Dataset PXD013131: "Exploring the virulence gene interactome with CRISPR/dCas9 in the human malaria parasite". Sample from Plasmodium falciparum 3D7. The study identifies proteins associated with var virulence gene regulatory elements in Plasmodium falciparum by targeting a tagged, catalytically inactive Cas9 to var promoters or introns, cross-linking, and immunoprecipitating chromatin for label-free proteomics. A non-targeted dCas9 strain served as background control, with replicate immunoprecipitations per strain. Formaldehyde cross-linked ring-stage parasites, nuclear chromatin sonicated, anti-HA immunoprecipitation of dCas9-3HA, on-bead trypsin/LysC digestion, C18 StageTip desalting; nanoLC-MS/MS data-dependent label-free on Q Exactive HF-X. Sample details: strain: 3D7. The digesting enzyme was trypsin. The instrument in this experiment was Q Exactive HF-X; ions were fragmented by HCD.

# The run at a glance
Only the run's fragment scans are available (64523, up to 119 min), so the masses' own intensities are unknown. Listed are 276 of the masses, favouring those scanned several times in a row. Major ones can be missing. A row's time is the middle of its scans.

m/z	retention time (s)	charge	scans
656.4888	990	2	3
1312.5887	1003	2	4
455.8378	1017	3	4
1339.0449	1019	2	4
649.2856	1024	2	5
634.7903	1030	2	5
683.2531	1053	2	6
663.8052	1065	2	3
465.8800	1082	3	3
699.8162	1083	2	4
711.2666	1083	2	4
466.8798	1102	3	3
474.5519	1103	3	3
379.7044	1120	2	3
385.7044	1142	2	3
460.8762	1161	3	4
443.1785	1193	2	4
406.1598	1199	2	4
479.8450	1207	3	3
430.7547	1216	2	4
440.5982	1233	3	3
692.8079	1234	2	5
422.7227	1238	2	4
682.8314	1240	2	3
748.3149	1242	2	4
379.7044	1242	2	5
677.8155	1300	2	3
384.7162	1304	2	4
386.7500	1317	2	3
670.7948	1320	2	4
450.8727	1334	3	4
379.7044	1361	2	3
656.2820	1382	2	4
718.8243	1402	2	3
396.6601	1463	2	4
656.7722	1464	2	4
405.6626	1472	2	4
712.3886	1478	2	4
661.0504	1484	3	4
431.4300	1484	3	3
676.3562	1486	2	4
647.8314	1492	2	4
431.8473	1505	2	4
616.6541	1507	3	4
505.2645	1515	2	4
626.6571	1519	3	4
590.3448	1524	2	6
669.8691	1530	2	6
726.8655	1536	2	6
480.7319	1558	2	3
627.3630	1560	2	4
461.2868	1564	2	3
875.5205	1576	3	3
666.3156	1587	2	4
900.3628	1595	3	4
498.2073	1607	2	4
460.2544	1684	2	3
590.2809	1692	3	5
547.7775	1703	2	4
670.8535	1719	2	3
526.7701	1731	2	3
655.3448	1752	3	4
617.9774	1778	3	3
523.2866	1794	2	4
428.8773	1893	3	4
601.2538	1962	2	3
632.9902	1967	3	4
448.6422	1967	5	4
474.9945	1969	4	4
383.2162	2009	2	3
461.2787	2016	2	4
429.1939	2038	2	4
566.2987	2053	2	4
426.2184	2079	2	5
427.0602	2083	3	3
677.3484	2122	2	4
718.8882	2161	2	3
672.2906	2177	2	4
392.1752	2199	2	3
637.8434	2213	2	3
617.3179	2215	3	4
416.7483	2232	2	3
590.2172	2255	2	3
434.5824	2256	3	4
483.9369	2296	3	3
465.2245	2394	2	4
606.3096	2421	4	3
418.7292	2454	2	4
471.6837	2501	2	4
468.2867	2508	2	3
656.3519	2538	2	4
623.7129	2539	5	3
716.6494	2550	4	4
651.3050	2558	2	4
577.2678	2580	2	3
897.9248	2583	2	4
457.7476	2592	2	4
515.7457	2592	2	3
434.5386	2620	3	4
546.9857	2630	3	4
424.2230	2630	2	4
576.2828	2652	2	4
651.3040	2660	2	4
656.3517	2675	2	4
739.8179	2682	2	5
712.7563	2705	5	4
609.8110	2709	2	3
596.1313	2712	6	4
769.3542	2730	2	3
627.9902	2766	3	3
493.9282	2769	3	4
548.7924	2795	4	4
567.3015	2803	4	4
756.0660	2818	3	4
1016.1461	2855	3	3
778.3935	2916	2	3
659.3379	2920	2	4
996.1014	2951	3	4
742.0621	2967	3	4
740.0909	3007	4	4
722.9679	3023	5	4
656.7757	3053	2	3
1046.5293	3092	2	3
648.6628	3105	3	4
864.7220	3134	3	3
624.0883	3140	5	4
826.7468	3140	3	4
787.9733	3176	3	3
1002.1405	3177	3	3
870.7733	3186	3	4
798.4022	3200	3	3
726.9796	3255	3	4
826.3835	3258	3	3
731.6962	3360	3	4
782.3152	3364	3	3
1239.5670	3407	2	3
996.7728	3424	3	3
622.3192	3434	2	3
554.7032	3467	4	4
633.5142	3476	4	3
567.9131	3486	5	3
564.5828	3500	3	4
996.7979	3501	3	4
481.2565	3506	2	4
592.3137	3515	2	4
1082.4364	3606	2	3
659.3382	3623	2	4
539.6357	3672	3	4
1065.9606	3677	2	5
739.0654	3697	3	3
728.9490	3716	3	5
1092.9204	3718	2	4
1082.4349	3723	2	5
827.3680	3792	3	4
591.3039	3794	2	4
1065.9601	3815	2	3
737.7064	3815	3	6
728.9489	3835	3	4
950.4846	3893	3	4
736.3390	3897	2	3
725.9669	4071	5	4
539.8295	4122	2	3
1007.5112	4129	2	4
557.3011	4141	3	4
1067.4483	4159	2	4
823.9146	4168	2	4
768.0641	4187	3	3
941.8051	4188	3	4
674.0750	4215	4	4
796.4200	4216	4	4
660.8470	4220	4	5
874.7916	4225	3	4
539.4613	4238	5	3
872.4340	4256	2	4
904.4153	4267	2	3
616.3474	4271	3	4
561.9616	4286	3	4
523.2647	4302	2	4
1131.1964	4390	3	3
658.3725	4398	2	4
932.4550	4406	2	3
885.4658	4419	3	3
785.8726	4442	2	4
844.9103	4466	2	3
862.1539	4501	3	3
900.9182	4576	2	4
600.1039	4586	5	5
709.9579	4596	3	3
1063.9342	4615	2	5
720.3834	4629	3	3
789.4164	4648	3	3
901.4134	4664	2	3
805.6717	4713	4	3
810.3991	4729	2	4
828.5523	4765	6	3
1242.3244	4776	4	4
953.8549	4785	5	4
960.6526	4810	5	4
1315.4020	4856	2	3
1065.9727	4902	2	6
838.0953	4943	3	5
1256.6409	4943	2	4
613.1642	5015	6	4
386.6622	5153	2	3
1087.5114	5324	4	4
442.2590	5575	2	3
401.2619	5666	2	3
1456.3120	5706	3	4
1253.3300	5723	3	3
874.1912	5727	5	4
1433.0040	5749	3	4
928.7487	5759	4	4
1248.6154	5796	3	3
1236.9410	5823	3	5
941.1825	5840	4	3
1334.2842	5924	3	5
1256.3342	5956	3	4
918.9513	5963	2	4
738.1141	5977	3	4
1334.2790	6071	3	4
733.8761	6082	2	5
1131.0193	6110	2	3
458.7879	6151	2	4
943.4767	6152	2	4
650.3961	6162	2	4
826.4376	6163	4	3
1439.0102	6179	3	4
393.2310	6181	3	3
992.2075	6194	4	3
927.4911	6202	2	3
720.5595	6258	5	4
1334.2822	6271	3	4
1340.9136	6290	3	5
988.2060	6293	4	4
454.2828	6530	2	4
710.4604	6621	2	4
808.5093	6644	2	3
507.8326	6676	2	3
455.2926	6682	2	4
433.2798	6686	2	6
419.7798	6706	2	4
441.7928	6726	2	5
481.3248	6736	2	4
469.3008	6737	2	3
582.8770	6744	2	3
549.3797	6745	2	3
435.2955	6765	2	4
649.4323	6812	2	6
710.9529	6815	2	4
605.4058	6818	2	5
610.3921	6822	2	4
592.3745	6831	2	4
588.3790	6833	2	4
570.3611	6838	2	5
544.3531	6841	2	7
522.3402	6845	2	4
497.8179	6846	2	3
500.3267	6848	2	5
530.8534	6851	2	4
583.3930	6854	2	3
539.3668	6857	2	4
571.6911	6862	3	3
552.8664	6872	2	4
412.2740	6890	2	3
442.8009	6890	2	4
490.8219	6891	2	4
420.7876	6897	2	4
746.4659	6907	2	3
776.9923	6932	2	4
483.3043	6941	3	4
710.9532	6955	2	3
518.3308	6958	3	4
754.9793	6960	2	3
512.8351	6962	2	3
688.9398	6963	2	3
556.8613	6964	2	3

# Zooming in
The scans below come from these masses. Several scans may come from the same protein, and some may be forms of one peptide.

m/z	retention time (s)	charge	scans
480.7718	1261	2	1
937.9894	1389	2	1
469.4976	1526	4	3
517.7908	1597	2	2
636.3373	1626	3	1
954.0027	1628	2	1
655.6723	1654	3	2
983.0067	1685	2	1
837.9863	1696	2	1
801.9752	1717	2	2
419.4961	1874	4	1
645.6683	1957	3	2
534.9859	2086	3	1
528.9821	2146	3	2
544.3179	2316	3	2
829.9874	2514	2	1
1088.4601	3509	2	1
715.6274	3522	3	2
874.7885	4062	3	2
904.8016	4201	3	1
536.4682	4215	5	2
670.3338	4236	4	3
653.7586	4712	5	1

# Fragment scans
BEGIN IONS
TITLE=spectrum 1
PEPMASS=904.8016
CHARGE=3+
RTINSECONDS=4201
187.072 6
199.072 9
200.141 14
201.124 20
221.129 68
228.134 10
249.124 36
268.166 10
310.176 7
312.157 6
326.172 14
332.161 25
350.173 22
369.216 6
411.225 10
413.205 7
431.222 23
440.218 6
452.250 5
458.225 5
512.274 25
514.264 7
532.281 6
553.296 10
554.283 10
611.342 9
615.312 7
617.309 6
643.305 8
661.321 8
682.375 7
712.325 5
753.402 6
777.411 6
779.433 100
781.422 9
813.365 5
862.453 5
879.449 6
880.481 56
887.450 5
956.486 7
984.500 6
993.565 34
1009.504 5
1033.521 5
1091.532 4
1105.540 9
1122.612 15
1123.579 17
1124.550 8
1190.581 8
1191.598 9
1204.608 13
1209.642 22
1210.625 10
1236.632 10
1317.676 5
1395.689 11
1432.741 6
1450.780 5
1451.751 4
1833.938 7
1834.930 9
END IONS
What each peak is: internal DA 187.072, internal TV 201.124, a(2) 221.129, b(2) 249.124, internal PAV 268.166, y(2) 310.176, internal PEV 326.172, b(3)-H2O 332.161, b(3) 350.173, internal TPAV 369.216, y(3) 411.225, y(4) 512.274, b(5)-H2O 532.281, y(10)-NH3++ 553.296, internal PEVID 554.283, y(5) 611.342, b(6)-H2O 661.321, y(6) 682.375, y(7) 779.433, b(7) 879.449, y(8) 880.481, y(9) 993.565, b(9) 1105.540, y(10) 1122.612, y(20)-H2O++ 1123.579, b(10) 1204.608, y(11) 1209.642, y(13) 1395.689, b(12) 1432.741, y(17) 1833.938, y(17) isotope 1834.930
Leading candidate: TFTVTEK[Lactyl]PEVIDASELTPAVTTYK
Reliability: medium

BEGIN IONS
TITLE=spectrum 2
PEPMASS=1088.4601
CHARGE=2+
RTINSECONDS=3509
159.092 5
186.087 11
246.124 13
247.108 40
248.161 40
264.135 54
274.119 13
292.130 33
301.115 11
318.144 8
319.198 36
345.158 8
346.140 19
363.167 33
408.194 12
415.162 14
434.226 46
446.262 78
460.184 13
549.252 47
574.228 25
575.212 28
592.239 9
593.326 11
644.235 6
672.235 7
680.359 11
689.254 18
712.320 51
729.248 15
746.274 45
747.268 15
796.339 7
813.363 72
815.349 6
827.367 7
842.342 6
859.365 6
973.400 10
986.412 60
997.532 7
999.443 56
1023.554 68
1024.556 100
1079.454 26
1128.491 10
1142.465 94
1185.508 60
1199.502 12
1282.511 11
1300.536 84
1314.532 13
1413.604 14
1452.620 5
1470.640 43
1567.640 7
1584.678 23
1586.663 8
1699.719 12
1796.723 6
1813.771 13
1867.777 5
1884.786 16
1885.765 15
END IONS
What each peak is: nothing assigned
Leading candidate: unidentified

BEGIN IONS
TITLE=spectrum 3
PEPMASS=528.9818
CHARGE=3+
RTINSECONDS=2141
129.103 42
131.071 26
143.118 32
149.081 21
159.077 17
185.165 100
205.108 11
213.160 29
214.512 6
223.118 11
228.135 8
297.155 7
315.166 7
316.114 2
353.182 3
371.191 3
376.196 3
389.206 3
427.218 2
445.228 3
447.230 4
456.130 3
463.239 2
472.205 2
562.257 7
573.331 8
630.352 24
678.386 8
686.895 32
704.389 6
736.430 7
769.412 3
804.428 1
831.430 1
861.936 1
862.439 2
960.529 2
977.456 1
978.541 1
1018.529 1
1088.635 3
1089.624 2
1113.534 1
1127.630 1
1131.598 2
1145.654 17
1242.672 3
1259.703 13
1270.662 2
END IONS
What each peak is: y(1)-H2O 129.103, a(2) 185.165, b(2) 213.160, internal IN 228.135, internal KGE[Dehydrated] 297.155, y(11)++ 573.331, y(12)++ 630.352, y(13)-NH3++ 678.386, y(13)++ 686.895, y(14)++ 736.430, y(10) 1088.635, y(11) 1145.654, y(12)-NH3 1242.672, y(12) 1259.703
Leading candidate: LVINGKTLKGE[Dehydrated]TTTK
Reliability: very low
Close rivals: LVINGKT[Dehydrated]LKGETTTK [very low]; LVINGKTLKGETTT[Dehydrated]K [very low]; LVINGKTLKGET[Dehydrated]TTK [very low]
Localization is not certain.

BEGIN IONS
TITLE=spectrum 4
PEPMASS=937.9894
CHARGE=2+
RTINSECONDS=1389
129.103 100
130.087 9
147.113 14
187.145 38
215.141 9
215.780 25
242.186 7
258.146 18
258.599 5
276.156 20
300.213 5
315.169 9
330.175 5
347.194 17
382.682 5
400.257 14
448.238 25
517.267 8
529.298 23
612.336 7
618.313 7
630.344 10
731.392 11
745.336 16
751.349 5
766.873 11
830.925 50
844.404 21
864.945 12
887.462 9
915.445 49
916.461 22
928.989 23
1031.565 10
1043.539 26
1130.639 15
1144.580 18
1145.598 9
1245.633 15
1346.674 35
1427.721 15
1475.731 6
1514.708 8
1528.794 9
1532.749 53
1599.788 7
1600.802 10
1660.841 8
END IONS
What each peak is: y(1)-H2O 129.103, y(1)-NH3 130.087, y(1) 147.113, a(2) 187.145, b(2) 215.141, internal LK 242.186, y(2)-H2O 258.146, y(2) 276.156, internal KGE 315.169, y(3) 347.194, b(4) 400.257, y(4) 448.238, b(5) 529.298, b(6)-H2O 612.336, b(6) 630.344, b(7) 731.392, y(7) 745.336, y(15)++ 766.873, y(16)++ 830.925, y(8) 844.404, b(17)++ 864.945, y(17)++ 887.462, y(9) 915.445, p-H2O++ 928.989, b(10) 1031.565, y(10) 1043.539, b(11) 1130.639, y(11) 1144.580, y(12) 1245.633, y(13) 1346.674, b(14) 1427.721, y(14) 1475.731, y(15)-H2O 1514.708, b(15) 1528.794, y(15) 1532.749, y(16) 1660.841
Leading candidate: TLKGETTTKAVD[Dehydrated]AETAEK
Reliability: low
Close rivals: TLKGETTTKAVDAE[Dehydrated]TAEK [very low]
Localization is not certain.

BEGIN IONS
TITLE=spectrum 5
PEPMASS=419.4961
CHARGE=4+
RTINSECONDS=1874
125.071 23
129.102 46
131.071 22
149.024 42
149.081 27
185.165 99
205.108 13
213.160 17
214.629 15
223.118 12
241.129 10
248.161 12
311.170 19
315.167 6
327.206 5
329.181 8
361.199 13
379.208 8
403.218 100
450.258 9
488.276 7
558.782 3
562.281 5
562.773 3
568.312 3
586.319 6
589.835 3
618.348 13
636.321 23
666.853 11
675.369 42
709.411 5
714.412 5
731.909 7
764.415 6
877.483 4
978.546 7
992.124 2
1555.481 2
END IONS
What each peak is: y(1)-H2O 129.102, a(2) 185.165, b(2) 213.160, y(2) 248.161, internal KGE 315.167, internal VIN 327.206, y(4) 450.258, y(13)+++ 488.276, y(10)++ 589.835, y(11)++ 618.348, y(6) 636.321, y(12)-NH3++ 666.853, y(12)++ 675.369, b(13)++ 714.412, y(13)++ 731.909, y(7) 764.415, y(9) 978.546
Leading candidate: LVINGK[Lactyl]TLKGETTTK
Reliability: medium

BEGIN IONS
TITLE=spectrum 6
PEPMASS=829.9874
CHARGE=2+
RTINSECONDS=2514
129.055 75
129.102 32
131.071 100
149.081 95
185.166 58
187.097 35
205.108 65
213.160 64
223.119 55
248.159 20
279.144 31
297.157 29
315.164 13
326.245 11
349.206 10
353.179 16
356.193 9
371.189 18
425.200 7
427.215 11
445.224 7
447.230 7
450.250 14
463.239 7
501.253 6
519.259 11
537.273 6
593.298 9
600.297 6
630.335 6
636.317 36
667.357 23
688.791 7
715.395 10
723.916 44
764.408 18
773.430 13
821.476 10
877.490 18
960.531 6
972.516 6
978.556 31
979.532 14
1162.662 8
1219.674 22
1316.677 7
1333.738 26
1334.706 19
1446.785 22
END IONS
What each peak is: y(1)-H2O 129.102, a(2) 185.166, b(2) 213.160, y(2) 248.159, internal KGE-H2O 297.157, internal KGE 315.164, b(3) 326.245, y(3) 349.206, internal NGK[Propionyl] 356.193, y(4) 450.250, y(6) 636.317, y(12)++ 667.357, y(13)-NH3++ 715.395, y(13)++ 723.916, y(7) 764.408, p-NH3++ 821.476, y(8) 877.490, y(9)-H2O 960.531, y(9) 978.556, y(10) 1162.662, y(11) 1219.674, y(12) 1333.738
Leading candidate: LVINGK[Propionyl]TLKGETTTK
Reliability: fairly high

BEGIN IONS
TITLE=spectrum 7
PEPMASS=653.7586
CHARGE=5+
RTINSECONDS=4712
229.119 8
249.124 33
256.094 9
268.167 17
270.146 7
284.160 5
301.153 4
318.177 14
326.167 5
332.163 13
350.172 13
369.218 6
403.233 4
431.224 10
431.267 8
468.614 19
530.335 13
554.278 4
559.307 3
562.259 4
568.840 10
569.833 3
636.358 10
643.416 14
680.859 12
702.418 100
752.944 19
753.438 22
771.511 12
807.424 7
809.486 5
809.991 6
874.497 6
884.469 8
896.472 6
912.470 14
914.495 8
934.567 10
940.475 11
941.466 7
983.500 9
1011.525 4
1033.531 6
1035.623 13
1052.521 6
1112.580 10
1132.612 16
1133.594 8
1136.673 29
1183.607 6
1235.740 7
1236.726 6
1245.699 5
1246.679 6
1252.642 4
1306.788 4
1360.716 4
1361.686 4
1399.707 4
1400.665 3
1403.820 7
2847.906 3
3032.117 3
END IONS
What each peak is: internal EV 229.119, b(2) 249.124, internal PAV 268.167, internal TPA 270.146, y(3)-NH3 301.153, y(3) 318.177, b(3)-H2O 332.163, b(3) 350.172, b(4)-H2O 431.224, y(4) 431.267, y(13)+++ 468.614, y(5) 530.335, y(10)++ 568.840, y(6) 643.416, b(12)++ 680.859, y(13)++ 702.418, y(14)++ 752.944, y(7) 771.511, b(7) 807.424, y(15)++ 809.486, y(15)++ isotope 809.991, y(8) 934.567, b(9) 1033.531, y(9) 1035.623, y(10) 1136.673, y(11) 1235.740, y(12) 1306.788, b(12) 1360.716, y(13) 1403.820
Leading candidate: TFTVTEKPEVIDASELTPAVTTYKLVINGK
Reliability: high

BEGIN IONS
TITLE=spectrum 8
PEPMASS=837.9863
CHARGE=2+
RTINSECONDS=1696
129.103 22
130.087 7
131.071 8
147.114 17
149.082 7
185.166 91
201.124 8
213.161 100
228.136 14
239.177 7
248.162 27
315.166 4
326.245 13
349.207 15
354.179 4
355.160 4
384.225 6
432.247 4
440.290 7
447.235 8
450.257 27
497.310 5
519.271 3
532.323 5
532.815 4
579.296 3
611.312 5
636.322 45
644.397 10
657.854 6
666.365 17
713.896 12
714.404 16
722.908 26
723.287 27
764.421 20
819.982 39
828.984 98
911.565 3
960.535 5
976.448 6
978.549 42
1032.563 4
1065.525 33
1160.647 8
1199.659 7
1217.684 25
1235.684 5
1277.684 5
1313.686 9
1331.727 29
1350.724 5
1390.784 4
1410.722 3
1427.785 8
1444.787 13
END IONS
Against scan 6, this peptide measures about 16.00 Da heavier. The peaks in common include that scan's b(2), b(3), y(2), y(3), y(4), y(6), y(7) and y(9). Moved by the same mass: scan 6's y(11) to 1235.684.
What each peak is: y(1)-H2O 129.103, y(1)-NH3 130.087, y(1) 147.114, a(2) 185.166, b(2) 213.161, internal IN 228.136, y(2) 248.162, internal KGE 315.166, b(3) 326.245, y(3) 349.207, internal VING 384.225, y(4)-H2O 432.247, b(4) 440.290, y(4) 450.257, b(5) 497.310, y(5) 579.296, y(6) 636.322, y(12)-H2O++ 666.365, b(13)++ 714.404, y(13)-H2O++ 722.908, y(7) 764.421, p-H2O++ 828.984, b(8) 911.565, y(9)-H2O 960.535, y(9) 978.549, y(10)-H2O 1160.647, y(11)-H2O 1217.684, y(11) 1235.684, y(12)-H2O 1331.727, y(13)-H2O 1444.787
Leading candidate: LVINGK[Lactyl]TLKGETTTK
Reliability: medium

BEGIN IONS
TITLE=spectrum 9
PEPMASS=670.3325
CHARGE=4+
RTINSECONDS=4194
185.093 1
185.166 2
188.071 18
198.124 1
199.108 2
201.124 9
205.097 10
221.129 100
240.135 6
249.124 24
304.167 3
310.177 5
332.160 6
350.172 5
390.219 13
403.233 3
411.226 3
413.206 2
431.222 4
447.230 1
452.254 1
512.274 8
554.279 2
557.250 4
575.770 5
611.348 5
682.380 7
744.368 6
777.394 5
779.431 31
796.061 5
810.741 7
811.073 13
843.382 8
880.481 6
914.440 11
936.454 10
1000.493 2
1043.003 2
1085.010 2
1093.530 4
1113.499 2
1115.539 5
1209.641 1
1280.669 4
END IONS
What each peak is: internal TP 199.108, internal TV 201.124, a(2) 221.129, b(2) 249.124, y(2) 310.177, b(3)-H2O 332.160, b(3) 350.172, y(7)++ 390.219, y(3) 411.226, y(4) 512.274, y(5) 611.348, y(6) 682.380, y(7) 779.431, y(22)+++ 810.741, y(22)+++ isotope 811.073, b(15)++ 843.382, y(8) 880.481, y(17)++ 936.454, y(18)++ 1000.493, y(20)++ 1115.539, y(11) 1209.641, y(12) 1280.669
Leading candidate: TFTVTEKPEVIDASELTPAVTTYK and a calcium ion in place of two protons (+37.947 Da), position not fixed by the fragments
Reliability: fairly high

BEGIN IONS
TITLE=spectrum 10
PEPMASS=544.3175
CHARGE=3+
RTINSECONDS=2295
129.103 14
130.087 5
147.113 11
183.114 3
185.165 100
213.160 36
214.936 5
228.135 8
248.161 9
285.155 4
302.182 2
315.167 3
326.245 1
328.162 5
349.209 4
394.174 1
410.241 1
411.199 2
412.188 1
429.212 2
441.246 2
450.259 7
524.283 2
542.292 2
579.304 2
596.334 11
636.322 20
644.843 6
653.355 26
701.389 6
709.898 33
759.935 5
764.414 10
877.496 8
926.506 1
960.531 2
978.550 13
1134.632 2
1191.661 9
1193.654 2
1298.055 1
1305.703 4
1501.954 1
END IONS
Relative to scan 6, this peptide measures about 28.03 Da lighter. Recurring here: that scan's b(3), y(2), y(3), y(4), y(6), y(7), y(8) and y(9). Moved by the same mass, divided by the ion's charge: scan 6's y(10) to 1134.632, y(11) to 1191.661, y(12) to 1305.703, y(12)++ to 653.355, y(13)++ to 709.898.
What each peak is: y(1)-H2O 129.103, y(1)-NH3 130.087, y(1) 147.113, a(2) 185.165, b(2) 213.160, internal IN 228.135, y(2) 248.161, internal ING 285.155, internal GK[Formyl]T 315.167, b(3) 326.245, internal NGK[Formyl] 328.162, y(3) 349.209, internal NGK[Formyl]T 429.212, internal INGK[Formyl] 441.246, y(4) 450.259, y(5) 579.304, y(11)++ 596.334, y(6) 636.322, y(12)-NH3++ 644.843, y(12)++ 653.355, y(13)-NH3++ 701.389, y(13)++ 709.898, y(7) 764.414, y(8) 877.496, y(9)-H2O 960.531, y(9) 978.550, y(10) 1134.632, y(11) 1191.661, y(12) 1305.703
Leading candidate: LVINGK[Formyl]TLKGETTTK
Reliability: fairly high

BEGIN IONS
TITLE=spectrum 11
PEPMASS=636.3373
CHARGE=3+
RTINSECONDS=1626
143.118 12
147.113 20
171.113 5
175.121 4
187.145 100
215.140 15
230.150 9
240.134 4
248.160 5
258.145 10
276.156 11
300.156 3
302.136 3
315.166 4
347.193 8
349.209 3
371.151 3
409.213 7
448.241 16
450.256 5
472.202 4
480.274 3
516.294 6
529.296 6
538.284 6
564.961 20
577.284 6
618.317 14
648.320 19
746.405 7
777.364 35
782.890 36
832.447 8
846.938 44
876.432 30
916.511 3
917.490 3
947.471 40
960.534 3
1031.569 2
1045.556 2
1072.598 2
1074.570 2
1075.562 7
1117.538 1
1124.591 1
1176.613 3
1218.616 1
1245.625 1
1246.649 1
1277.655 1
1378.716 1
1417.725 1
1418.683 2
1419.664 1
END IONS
What each peak is: nothing assigned
Leading candidate: no reliable match

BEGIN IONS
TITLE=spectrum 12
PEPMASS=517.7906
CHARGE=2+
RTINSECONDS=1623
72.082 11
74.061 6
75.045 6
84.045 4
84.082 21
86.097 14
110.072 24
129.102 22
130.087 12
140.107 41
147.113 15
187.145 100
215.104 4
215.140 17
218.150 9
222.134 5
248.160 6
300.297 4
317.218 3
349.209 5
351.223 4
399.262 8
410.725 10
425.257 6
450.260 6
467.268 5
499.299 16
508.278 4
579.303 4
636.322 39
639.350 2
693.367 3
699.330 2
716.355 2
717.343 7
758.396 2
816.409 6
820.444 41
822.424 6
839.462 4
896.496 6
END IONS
Compared with scan 6, this peptide measures about 624.39 Da lighter. The peaks in common include that scan's y(2), y(3), y(4) and y(6).
What each peak is: a(1) 74.061, imm. E-H2O 84.045, imm. K-NH3 84.082, imm. L/I 86.097, y(1)-H2O 129.102, y(1)-NH3 130.087, y(1) 147.113, a(2) 187.145, b(2) 215.140, y(2) 248.160, y(3) 349.209, b(3) 399.262, y(7)++ 410.725, y(4) 450.260, y(8)++ 467.268, y(5) 579.303, y(6) 636.322, y(7) 820.444
Leading candidate: TLK[Propionyl]GETTTK
Reliability: fairly high

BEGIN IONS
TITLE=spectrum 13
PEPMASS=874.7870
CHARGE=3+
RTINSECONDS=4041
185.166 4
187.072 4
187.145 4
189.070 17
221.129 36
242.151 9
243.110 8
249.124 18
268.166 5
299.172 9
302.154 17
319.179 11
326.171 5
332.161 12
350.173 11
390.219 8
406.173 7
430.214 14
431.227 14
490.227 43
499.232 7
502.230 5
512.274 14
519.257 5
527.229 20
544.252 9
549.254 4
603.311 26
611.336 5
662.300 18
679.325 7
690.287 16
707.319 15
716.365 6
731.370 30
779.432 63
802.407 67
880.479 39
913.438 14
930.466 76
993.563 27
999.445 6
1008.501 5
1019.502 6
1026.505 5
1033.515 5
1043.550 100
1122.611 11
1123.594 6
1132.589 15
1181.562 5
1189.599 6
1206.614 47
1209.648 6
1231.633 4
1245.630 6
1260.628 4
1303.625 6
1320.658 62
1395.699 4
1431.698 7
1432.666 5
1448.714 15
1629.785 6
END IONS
Against scan 9, the neutral mass is about 55.96 Da lighter. Recurring here: that scan's b(2), b(3), y(4), y(5), y(7), y(7)++, y(8) and y(11).
What each peak is: a(2) 221.129, b(2) 249.124, internal PAV 268.166, internal PEV 326.171, b(3)-H2O 332.161, b(3) 350.173, y(7)++ 390.219, b(4)-H2O 431.227, y(4) 512.274, y(5) 611.336, b(6) 679.325, y(7) 779.432, y(8) 880.479, y(9) 993.563, b(9) 1033.515, y(10) 1122.611, b(10) 1132.589, y(11) 1209.648, b(13)-H2O 1395.699, b(15) 1629.785
Leading candidate: TFTVTEKPEVID[Dehydrated]ASELTPAVTTYK
Reliability: low
Close rivals: TFTVTEKPEVIDAS[Dehydrated]ELTPAVTTYK [very low]
Localization is not certain.

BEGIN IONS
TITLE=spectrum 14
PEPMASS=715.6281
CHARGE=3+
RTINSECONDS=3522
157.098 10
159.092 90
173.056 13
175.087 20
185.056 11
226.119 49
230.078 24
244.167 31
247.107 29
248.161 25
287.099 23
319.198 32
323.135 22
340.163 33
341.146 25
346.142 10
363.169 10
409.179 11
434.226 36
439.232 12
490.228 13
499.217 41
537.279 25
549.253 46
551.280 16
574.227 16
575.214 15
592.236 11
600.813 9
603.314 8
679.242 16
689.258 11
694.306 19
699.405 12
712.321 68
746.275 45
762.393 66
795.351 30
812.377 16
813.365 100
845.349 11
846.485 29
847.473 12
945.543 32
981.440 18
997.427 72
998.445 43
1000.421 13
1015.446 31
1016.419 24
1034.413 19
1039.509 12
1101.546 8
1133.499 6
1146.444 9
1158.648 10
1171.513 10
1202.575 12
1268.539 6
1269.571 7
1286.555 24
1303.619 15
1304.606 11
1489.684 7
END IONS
What each peak is: imm. W 159.092, a(2) 247.107, y(2) 248.161, internal DNG 287.099, y(3) 319.198, b(3) 346.142, y(4) 434.226, y(5) 549.253, b(5) 575.214, b(6) 689.258, y(6)-H2O 694.306, y(6) 712.321, b(7) 746.275, y(7)-H2O 795.351, y(7) 813.365, b(8) 845.349, y(8)-H2O 981.440, b(11) 1146.444
Leading candidate: [Gln->pyro-Glu]-QYANDNGVDGEWTYDDATK
Reliability: high

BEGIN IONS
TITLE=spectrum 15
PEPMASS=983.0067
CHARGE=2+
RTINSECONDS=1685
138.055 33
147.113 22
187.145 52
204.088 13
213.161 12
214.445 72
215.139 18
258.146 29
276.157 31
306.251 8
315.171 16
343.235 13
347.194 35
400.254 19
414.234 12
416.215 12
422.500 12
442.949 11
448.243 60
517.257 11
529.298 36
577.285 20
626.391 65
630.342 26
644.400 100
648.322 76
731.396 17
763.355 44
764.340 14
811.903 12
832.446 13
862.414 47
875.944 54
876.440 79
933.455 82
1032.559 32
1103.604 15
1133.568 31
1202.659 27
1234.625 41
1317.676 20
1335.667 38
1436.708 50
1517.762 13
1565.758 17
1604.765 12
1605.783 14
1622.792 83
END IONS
Against scan 12, this peptide measures about 930.43 Da heavier. The peaks in common include scan 12's b(2) and y(1). Moved by the same mass, divided by the ion's charge: that scan's y(7)++ to 875.944 (y(16)++ here).
What each peak is: y(1) 147.113, a(2) 187.145, b(2) 215.139, y(2)-H2O 258.146, y(2) 276.157, b(3) 343.235, y(3) 347.194, b(4) 400.254, internal KGET 416.215, y(4) 448.243, b(5) 529.298, y(5) 577.285, b(6) 630.342, y(6) 648.322, b(7) 731.396, y(7) 763.355, y(15)++ 811.903, b(8) 832.446, y(8) 862.414, y(16)++ 875.944, y(16)++ isotope 876.440, y(9) 933.455, b(9) 1032.559, b(10) 1103.604, y(10) 1133.568, b(11) 1202.659, y(11) 1234.625, b(12) 1317.676, y(12) 1335.667, y(13) 1436.708, b(14) 1517.762, y(14) 1565.758, y(15)-H2O 1604.765, y(15) 1622.792
Leading candidate: TLKGETTTK[Lactyl]AVDAETAEK
Reliability: medium

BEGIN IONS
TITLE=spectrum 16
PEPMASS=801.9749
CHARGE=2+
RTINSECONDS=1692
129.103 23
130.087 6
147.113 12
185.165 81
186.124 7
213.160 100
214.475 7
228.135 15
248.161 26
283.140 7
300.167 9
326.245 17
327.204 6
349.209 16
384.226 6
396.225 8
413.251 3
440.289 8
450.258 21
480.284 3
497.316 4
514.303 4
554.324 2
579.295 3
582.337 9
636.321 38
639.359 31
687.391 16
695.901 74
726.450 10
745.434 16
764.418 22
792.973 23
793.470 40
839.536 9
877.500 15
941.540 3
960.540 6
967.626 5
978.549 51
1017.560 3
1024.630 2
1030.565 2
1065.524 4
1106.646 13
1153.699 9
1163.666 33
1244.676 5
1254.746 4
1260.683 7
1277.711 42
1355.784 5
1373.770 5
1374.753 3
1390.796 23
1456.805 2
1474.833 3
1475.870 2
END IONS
Relative to scan 10, the neutral mass is about 28.00 Da lighter. Shared peaks include that scan's y(2), y(3), y(4), y(5), y(6), y(7), y(8) and y(9). Moved by the same mass, divided by the ion's charge: scan 10's y(10) to 1106.646, y(11) to 1163.666, y(11)++ to 582.337, y(12) to 1277.711, y(12)++ to 639.359.
What each peak is: y(1)-H2O 129.103, y(1)-NH3 130.087, y(1) 147.113, a(2) 185.165, internal GK 186.124, b(2) 213.160, internal IN 228.135, y(2) 248.161, internal NGK 300.167, b(3) 326.245, internal VIN 327.204, y(3) 349.209, internal VING 384.226, internal INGK 413.251, b(4) 440.289, y(4) 450.258, b(5)-NH3 480.284, y(5) 579.295, y(11)++ 582.337, y(6) 636.321, y(12)++ 639.359, y(13)-NH3++ 687.391, y(13)++ 695.901, b(7) 726.450, y(14)++ 745.434, y(7) 764.418, p-H2O++ 792.973, p-NH3++ 793.470, b(8) 839.536, y(8) 877.500, y(9)-H2O 960.540, b(9) 967.626, y(9) 978.549, y(10) 1106.646, b(11) 1153.699, y(11) 1163.666, b(12) 1254.746, y(12)-NH3 1260.683, y(12) 1277.711, b(13) 1355.784, y(13)-NH3 1373.770, y(13) 1390.796
Leading candidate: LVINGKTLKGETTTK
Reliability: high

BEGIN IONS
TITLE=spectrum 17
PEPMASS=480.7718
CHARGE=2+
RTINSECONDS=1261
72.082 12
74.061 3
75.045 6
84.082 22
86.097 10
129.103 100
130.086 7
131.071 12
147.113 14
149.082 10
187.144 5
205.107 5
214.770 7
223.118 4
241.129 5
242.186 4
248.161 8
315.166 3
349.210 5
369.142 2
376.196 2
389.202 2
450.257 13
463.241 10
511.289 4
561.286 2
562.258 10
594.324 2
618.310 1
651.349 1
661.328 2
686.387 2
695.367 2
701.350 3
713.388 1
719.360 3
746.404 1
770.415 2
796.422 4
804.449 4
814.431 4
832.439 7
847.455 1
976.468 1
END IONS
Relative to scan 12, this peptide measures about 74.04 Da lighter. Shared peaks include scan 12's y(1), y(2), y(3) and y(4). Shifted by that mass: that scan's y(7) to 746.404.
What each peak is: a(1) 74.061, imm. K-NH3 84.082, imm. L/I 86.097, y(1)-H2O 129.103, y(1)-NH3 130.086, y(1) 147.113, a(2) 187.144, y(2) 248.161, y(3) 349.210, y(4) 450.257, b(5) 511.289, y(5) 561.286, b(6)-H2O 594.324, y(6) 618.310, b(7) 713.388, y(7) 746.404, b(8)-H2O 796.422, b(8) 814.431
Leading candidate: TLKGE[Dehydrated]TTTK
Reliability: fairly high

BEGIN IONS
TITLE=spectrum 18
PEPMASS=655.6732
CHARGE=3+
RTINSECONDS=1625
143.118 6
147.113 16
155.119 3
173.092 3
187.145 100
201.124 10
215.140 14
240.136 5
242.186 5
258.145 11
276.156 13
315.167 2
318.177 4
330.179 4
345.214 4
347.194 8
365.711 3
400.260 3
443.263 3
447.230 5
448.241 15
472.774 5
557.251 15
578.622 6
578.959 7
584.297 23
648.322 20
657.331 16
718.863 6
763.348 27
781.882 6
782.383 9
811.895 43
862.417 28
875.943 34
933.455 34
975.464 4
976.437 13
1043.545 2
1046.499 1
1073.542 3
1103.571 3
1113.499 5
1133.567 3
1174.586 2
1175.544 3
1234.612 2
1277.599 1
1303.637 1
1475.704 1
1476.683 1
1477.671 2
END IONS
Compared with scan 12, this peptide measures about 930.43 Da heavier. Shared peaks include that scan's b(2) and y(1). Moved by the same mass, divided by the ion's charge: that scan's y(7)++ to 875.943 (y(16)++ here).
What each peak is: y(1) 147.113, internal TA 173.092, a(2) 187.145, b(2) 215.140, internal LK 242.186, y(2)-H2O 258.145, y(2) 276.156, internal KGE 315.167, y(3) 347.194, b(4) 400.260, y(4) 448.241, y(16)+++ 584.297, y(6) 648.322, y(13)++ 718.863, y(7) 763.348, y(15)++ 811.895, y(8) 862.417, y(16)++ 875.943, y(9) 933.455, y(10) 1133.567, y(11) 1234.612
Leading candidate: TLKGETTTK[Lactyl]AVDAETAEK
Reliability: low

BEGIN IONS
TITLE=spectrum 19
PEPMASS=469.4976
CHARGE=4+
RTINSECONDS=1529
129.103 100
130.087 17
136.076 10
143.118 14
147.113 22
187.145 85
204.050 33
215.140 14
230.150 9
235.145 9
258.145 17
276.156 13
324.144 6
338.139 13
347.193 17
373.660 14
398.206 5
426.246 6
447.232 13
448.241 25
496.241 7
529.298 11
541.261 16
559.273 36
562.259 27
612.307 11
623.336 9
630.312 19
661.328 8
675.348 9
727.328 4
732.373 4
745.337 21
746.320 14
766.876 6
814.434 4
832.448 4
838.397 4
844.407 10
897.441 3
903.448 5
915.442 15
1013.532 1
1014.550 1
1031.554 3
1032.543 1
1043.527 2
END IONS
What each peak is: y(1)-H2O 129.103, y(1)-NH3 130.087, y(1) 147.113, a(2) 187.145, b(2) 215.140, internal TK 230.150, y(2)-H2O 258.145, y(2) 276.156, y(3) 347.193, y(4) 448.241, b(5) 529.298, y(5)-H2O 541.261, y(5) 559.273, b(12)++ 623.336, y(6) 630.312, y(7)-H2O 727.328, y(7) 745.337, y(15)++ 766.876, b(8)-H2O 814.434, b(8) 832.448, y(8) 844.407, y(9)-H2O 897.441, y(9) 915.442, b(10)-NH3 1014.550
Leading candidate: TLKGETTTKAVDAE[Dehydrated]TAEK
Reliability: fairly high

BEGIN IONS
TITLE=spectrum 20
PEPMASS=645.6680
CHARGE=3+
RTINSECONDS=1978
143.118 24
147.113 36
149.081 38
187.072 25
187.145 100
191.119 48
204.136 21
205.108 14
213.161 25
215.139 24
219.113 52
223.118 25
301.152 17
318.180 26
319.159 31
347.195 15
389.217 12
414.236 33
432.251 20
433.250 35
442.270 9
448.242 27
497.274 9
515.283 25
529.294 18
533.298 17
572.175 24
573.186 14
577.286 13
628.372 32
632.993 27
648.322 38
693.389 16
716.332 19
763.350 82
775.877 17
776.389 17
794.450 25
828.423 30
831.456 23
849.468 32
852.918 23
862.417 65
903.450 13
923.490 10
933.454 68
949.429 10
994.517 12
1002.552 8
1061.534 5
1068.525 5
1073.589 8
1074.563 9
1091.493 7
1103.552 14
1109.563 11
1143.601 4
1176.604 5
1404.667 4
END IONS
Against scan 19, the neutral mass is about 60.02 Da heavier. Shared peaks include that scan's b(2), b(5), y(1), y(3) and y(4).
What each peak is: imm. K(ac) 143.118, y(1) 147.113, a(2) 187.145, b(2) 215.139, y(3) 347.195, internal TK[Acetyl]AV 442.270, y(4) 448.242, b(5) 529.294, y(5) 577.286, y(6) 648.322, y(7) 763.350, y(8) 862.417, y(9) 933.454, b(9) 1002.552, b(10) 1073.589, y(10) 1103.552
Leading candidate: TLKGETTTK[Acetyl]AVDAETAEK
Reliability: medium
Close rivals: TLK[Acetyl]GETTTKAVDAETAEK [very low]
Localization is not certain.

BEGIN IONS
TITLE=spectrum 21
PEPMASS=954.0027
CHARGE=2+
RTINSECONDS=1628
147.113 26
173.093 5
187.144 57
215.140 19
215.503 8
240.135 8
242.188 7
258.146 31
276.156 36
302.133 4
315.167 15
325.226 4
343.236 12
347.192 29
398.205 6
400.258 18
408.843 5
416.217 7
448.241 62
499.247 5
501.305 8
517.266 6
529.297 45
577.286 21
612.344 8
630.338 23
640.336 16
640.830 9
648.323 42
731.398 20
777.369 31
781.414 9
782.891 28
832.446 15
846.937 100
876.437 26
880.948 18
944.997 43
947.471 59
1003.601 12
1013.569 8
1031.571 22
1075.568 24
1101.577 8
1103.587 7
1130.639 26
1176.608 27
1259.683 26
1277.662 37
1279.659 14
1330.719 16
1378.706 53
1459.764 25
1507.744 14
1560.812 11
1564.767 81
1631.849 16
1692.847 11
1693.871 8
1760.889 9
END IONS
What each peak is: nothing assigned
Leading candidate: unknown

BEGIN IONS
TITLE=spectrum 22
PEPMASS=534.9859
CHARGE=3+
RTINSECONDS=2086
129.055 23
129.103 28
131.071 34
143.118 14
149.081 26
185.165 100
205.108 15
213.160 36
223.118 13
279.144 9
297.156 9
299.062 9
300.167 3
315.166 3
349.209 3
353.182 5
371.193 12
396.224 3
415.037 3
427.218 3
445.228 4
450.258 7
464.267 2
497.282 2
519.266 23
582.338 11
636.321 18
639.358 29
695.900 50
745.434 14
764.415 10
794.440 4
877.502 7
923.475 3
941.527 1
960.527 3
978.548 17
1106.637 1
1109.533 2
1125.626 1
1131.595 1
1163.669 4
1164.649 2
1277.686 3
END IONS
The same neutral mass as scan 16, at another charge, but 7 min later. The peaks in common include scan 16's y(8), y(9), y(10), y(11), y(11)++, y(12)++, y(13)++ and y(14)++.
What each peak is: y(1)-H2O 129.103, a(2) 185.165, b(2) 213.160, internal KGE-H2O 297.156, internal NGK 300.167, internal KGE 315.166, y(3) 349.209, y(4) 450.258, y(13)+++ 464.267, y(11)++ 582.338, y(6) 636.321, y(12)++ 639.358, y(13)++ 695.900, y(14)++ 745.434, y(7) 764.415, y(8) 877.502, y(9) 978.548, y(10) 1106.637, y(11) 1163.669
Leading candidate: LVINGKTLKGETTTK
Reliability: high

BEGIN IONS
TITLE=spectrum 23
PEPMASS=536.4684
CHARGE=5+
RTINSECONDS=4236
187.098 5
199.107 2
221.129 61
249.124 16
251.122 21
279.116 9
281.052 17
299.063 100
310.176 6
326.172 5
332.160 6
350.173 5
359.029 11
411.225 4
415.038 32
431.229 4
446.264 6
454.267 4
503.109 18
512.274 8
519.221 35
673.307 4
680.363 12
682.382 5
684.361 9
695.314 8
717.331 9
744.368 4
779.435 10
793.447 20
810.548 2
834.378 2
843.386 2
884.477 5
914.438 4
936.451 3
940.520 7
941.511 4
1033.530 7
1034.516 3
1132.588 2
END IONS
Same neutral mass as scan 9, in a different charge state. A modification may sit on another residue here, which would move the fragments between the two sites. Shared peaks include scan 9's b(3), b(15)++, y(2), y(3), y(4), y(6), y(7) and y(17)++.
What each peak is: a(2) 221.129, b(2) 249.124, y(2) 310.176, internal PEV 326.172, b(3)-H2O 332.160, b(3) 350.173, y(3) 411.225, b(4)-H2O 431.229, internal KPEV 454.267, y(4) 512.274, y(6) 682.382, y(13)++ 717.331, y(7) 779.435, b(15)-H2O++ 834.378, b(15)++ 843.386, y(17)++ 936.451, b(9) 1033.530, b(10) 1132.588
Leading candidate: TFTVTEKPEVIDASELTPAVTTYK with a calcium ion in place of two protons (+37.947 Da) (unlocalised)
Reliability: fairly high

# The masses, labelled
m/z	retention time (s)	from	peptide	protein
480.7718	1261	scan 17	TLKGE[Dehydrated]TTTK	spg of Streptococcus sp., a contaminant
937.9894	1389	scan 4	TLKGETTTKAVD[Dehydrated]AETAEK (site uncertain)	spg of Streptococcus sp., a contaminant
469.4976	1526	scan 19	TLKGETTTKAVDAE[Dehydrated]TAEK	spg of Streptococcus sp., a contaminant
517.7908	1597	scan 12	TLK[Propionyl]GETTTK	spg of Streptococcus sp., a contaminant
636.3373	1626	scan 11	not assigned	-
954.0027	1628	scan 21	not assigned	-
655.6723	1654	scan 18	TLKGETTTK[Lactyl]AVDAETAEK (uncertain)	spg of Streptococcus sp., a contaminant, if the peptide is right
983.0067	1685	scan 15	TLKGETTTK[Lactyl]AVDAETAEK (uncertain)	spg of Streptococcus sp., a contaminant, if the peptide is right
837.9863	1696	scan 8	LVINGK[Lactyl]TLKGETTTK (uncertain)	spg of Streptococcus sp., a contaminant, if the peptide is right
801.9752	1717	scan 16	LVINGKTLKGETTTK	spg of Streptococcus sp., a contaminant
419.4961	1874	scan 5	LVINGK[Lactyl]TLKGETTTK (uncertain)	spg of Streptococcus sp., a contaminant, if the peptide is right
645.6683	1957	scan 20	TLKGETTTK[Acetyl]AVDAETAEK (site uncertain)	spg of Streptococcus sp., a contaminant
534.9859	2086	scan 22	LVINGKTLKGETTTK	spg of Streptococcus sp., a contaminant
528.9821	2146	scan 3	LVINGKTLKGE[Dehydrated]TTTK (only a guess)	spg of Streptococcus sp., a contaminant, if the peptide is right
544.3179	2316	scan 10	LVINGK[Formyl]TLKGETTTK	spg of Streptococcus sp., a contaminant
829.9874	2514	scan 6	LVINGK[Propionyl]TLKGETTTK	spg of Streptococcus sp., a contaminant
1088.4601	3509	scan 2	not assigned	-
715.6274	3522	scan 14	[Gln->pyro-Glu]-QYANDNGVDGEWTYDDATK	spg of Streptococcus sp., a contaminant
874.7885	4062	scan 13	TFTVTEKPEVID[Dehydrated]ASELTPAVTTYK (site uncertain)	spg of Streptococcus sp., a contaminant
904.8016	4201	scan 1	TFTVTEK[Lactyl]PEVIDASELTPAVTTYK (uncertain)	spg of Streptococcus sp., a contaminant, if the peptide is right
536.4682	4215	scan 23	TFTVTEKPEVIDASELTPAVTTYK with a calcium ion in place of two protons (+37.947 Da); the site is not settled	spg of Streptococcus sp., a contaminant
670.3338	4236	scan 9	TFTVTEKPEVIDASELTPAVTTYK, carrying a calcium ion in place of two protons (+37.947 Da) at an undetermined site	spg of Streptococcus sp., a contaminant
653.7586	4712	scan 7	TFTVTEKPEVIDASELTPAVTTYKLVINGK	spg of Streptococcus sp., a contaminant

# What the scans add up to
- Scans 4, 6, 7, 9, 10, 12, 13, 14, 16, 17, 19, 20, 22 and 23: 6 peptides of Immunoglobulin G-binding protein G (spg, P06654, Streptococcus sp.), a common contaminant. These scans cover residues 258-324 of its 448 residues. Scans 1, 3, 5, 8, 15 and 18 may belong here too.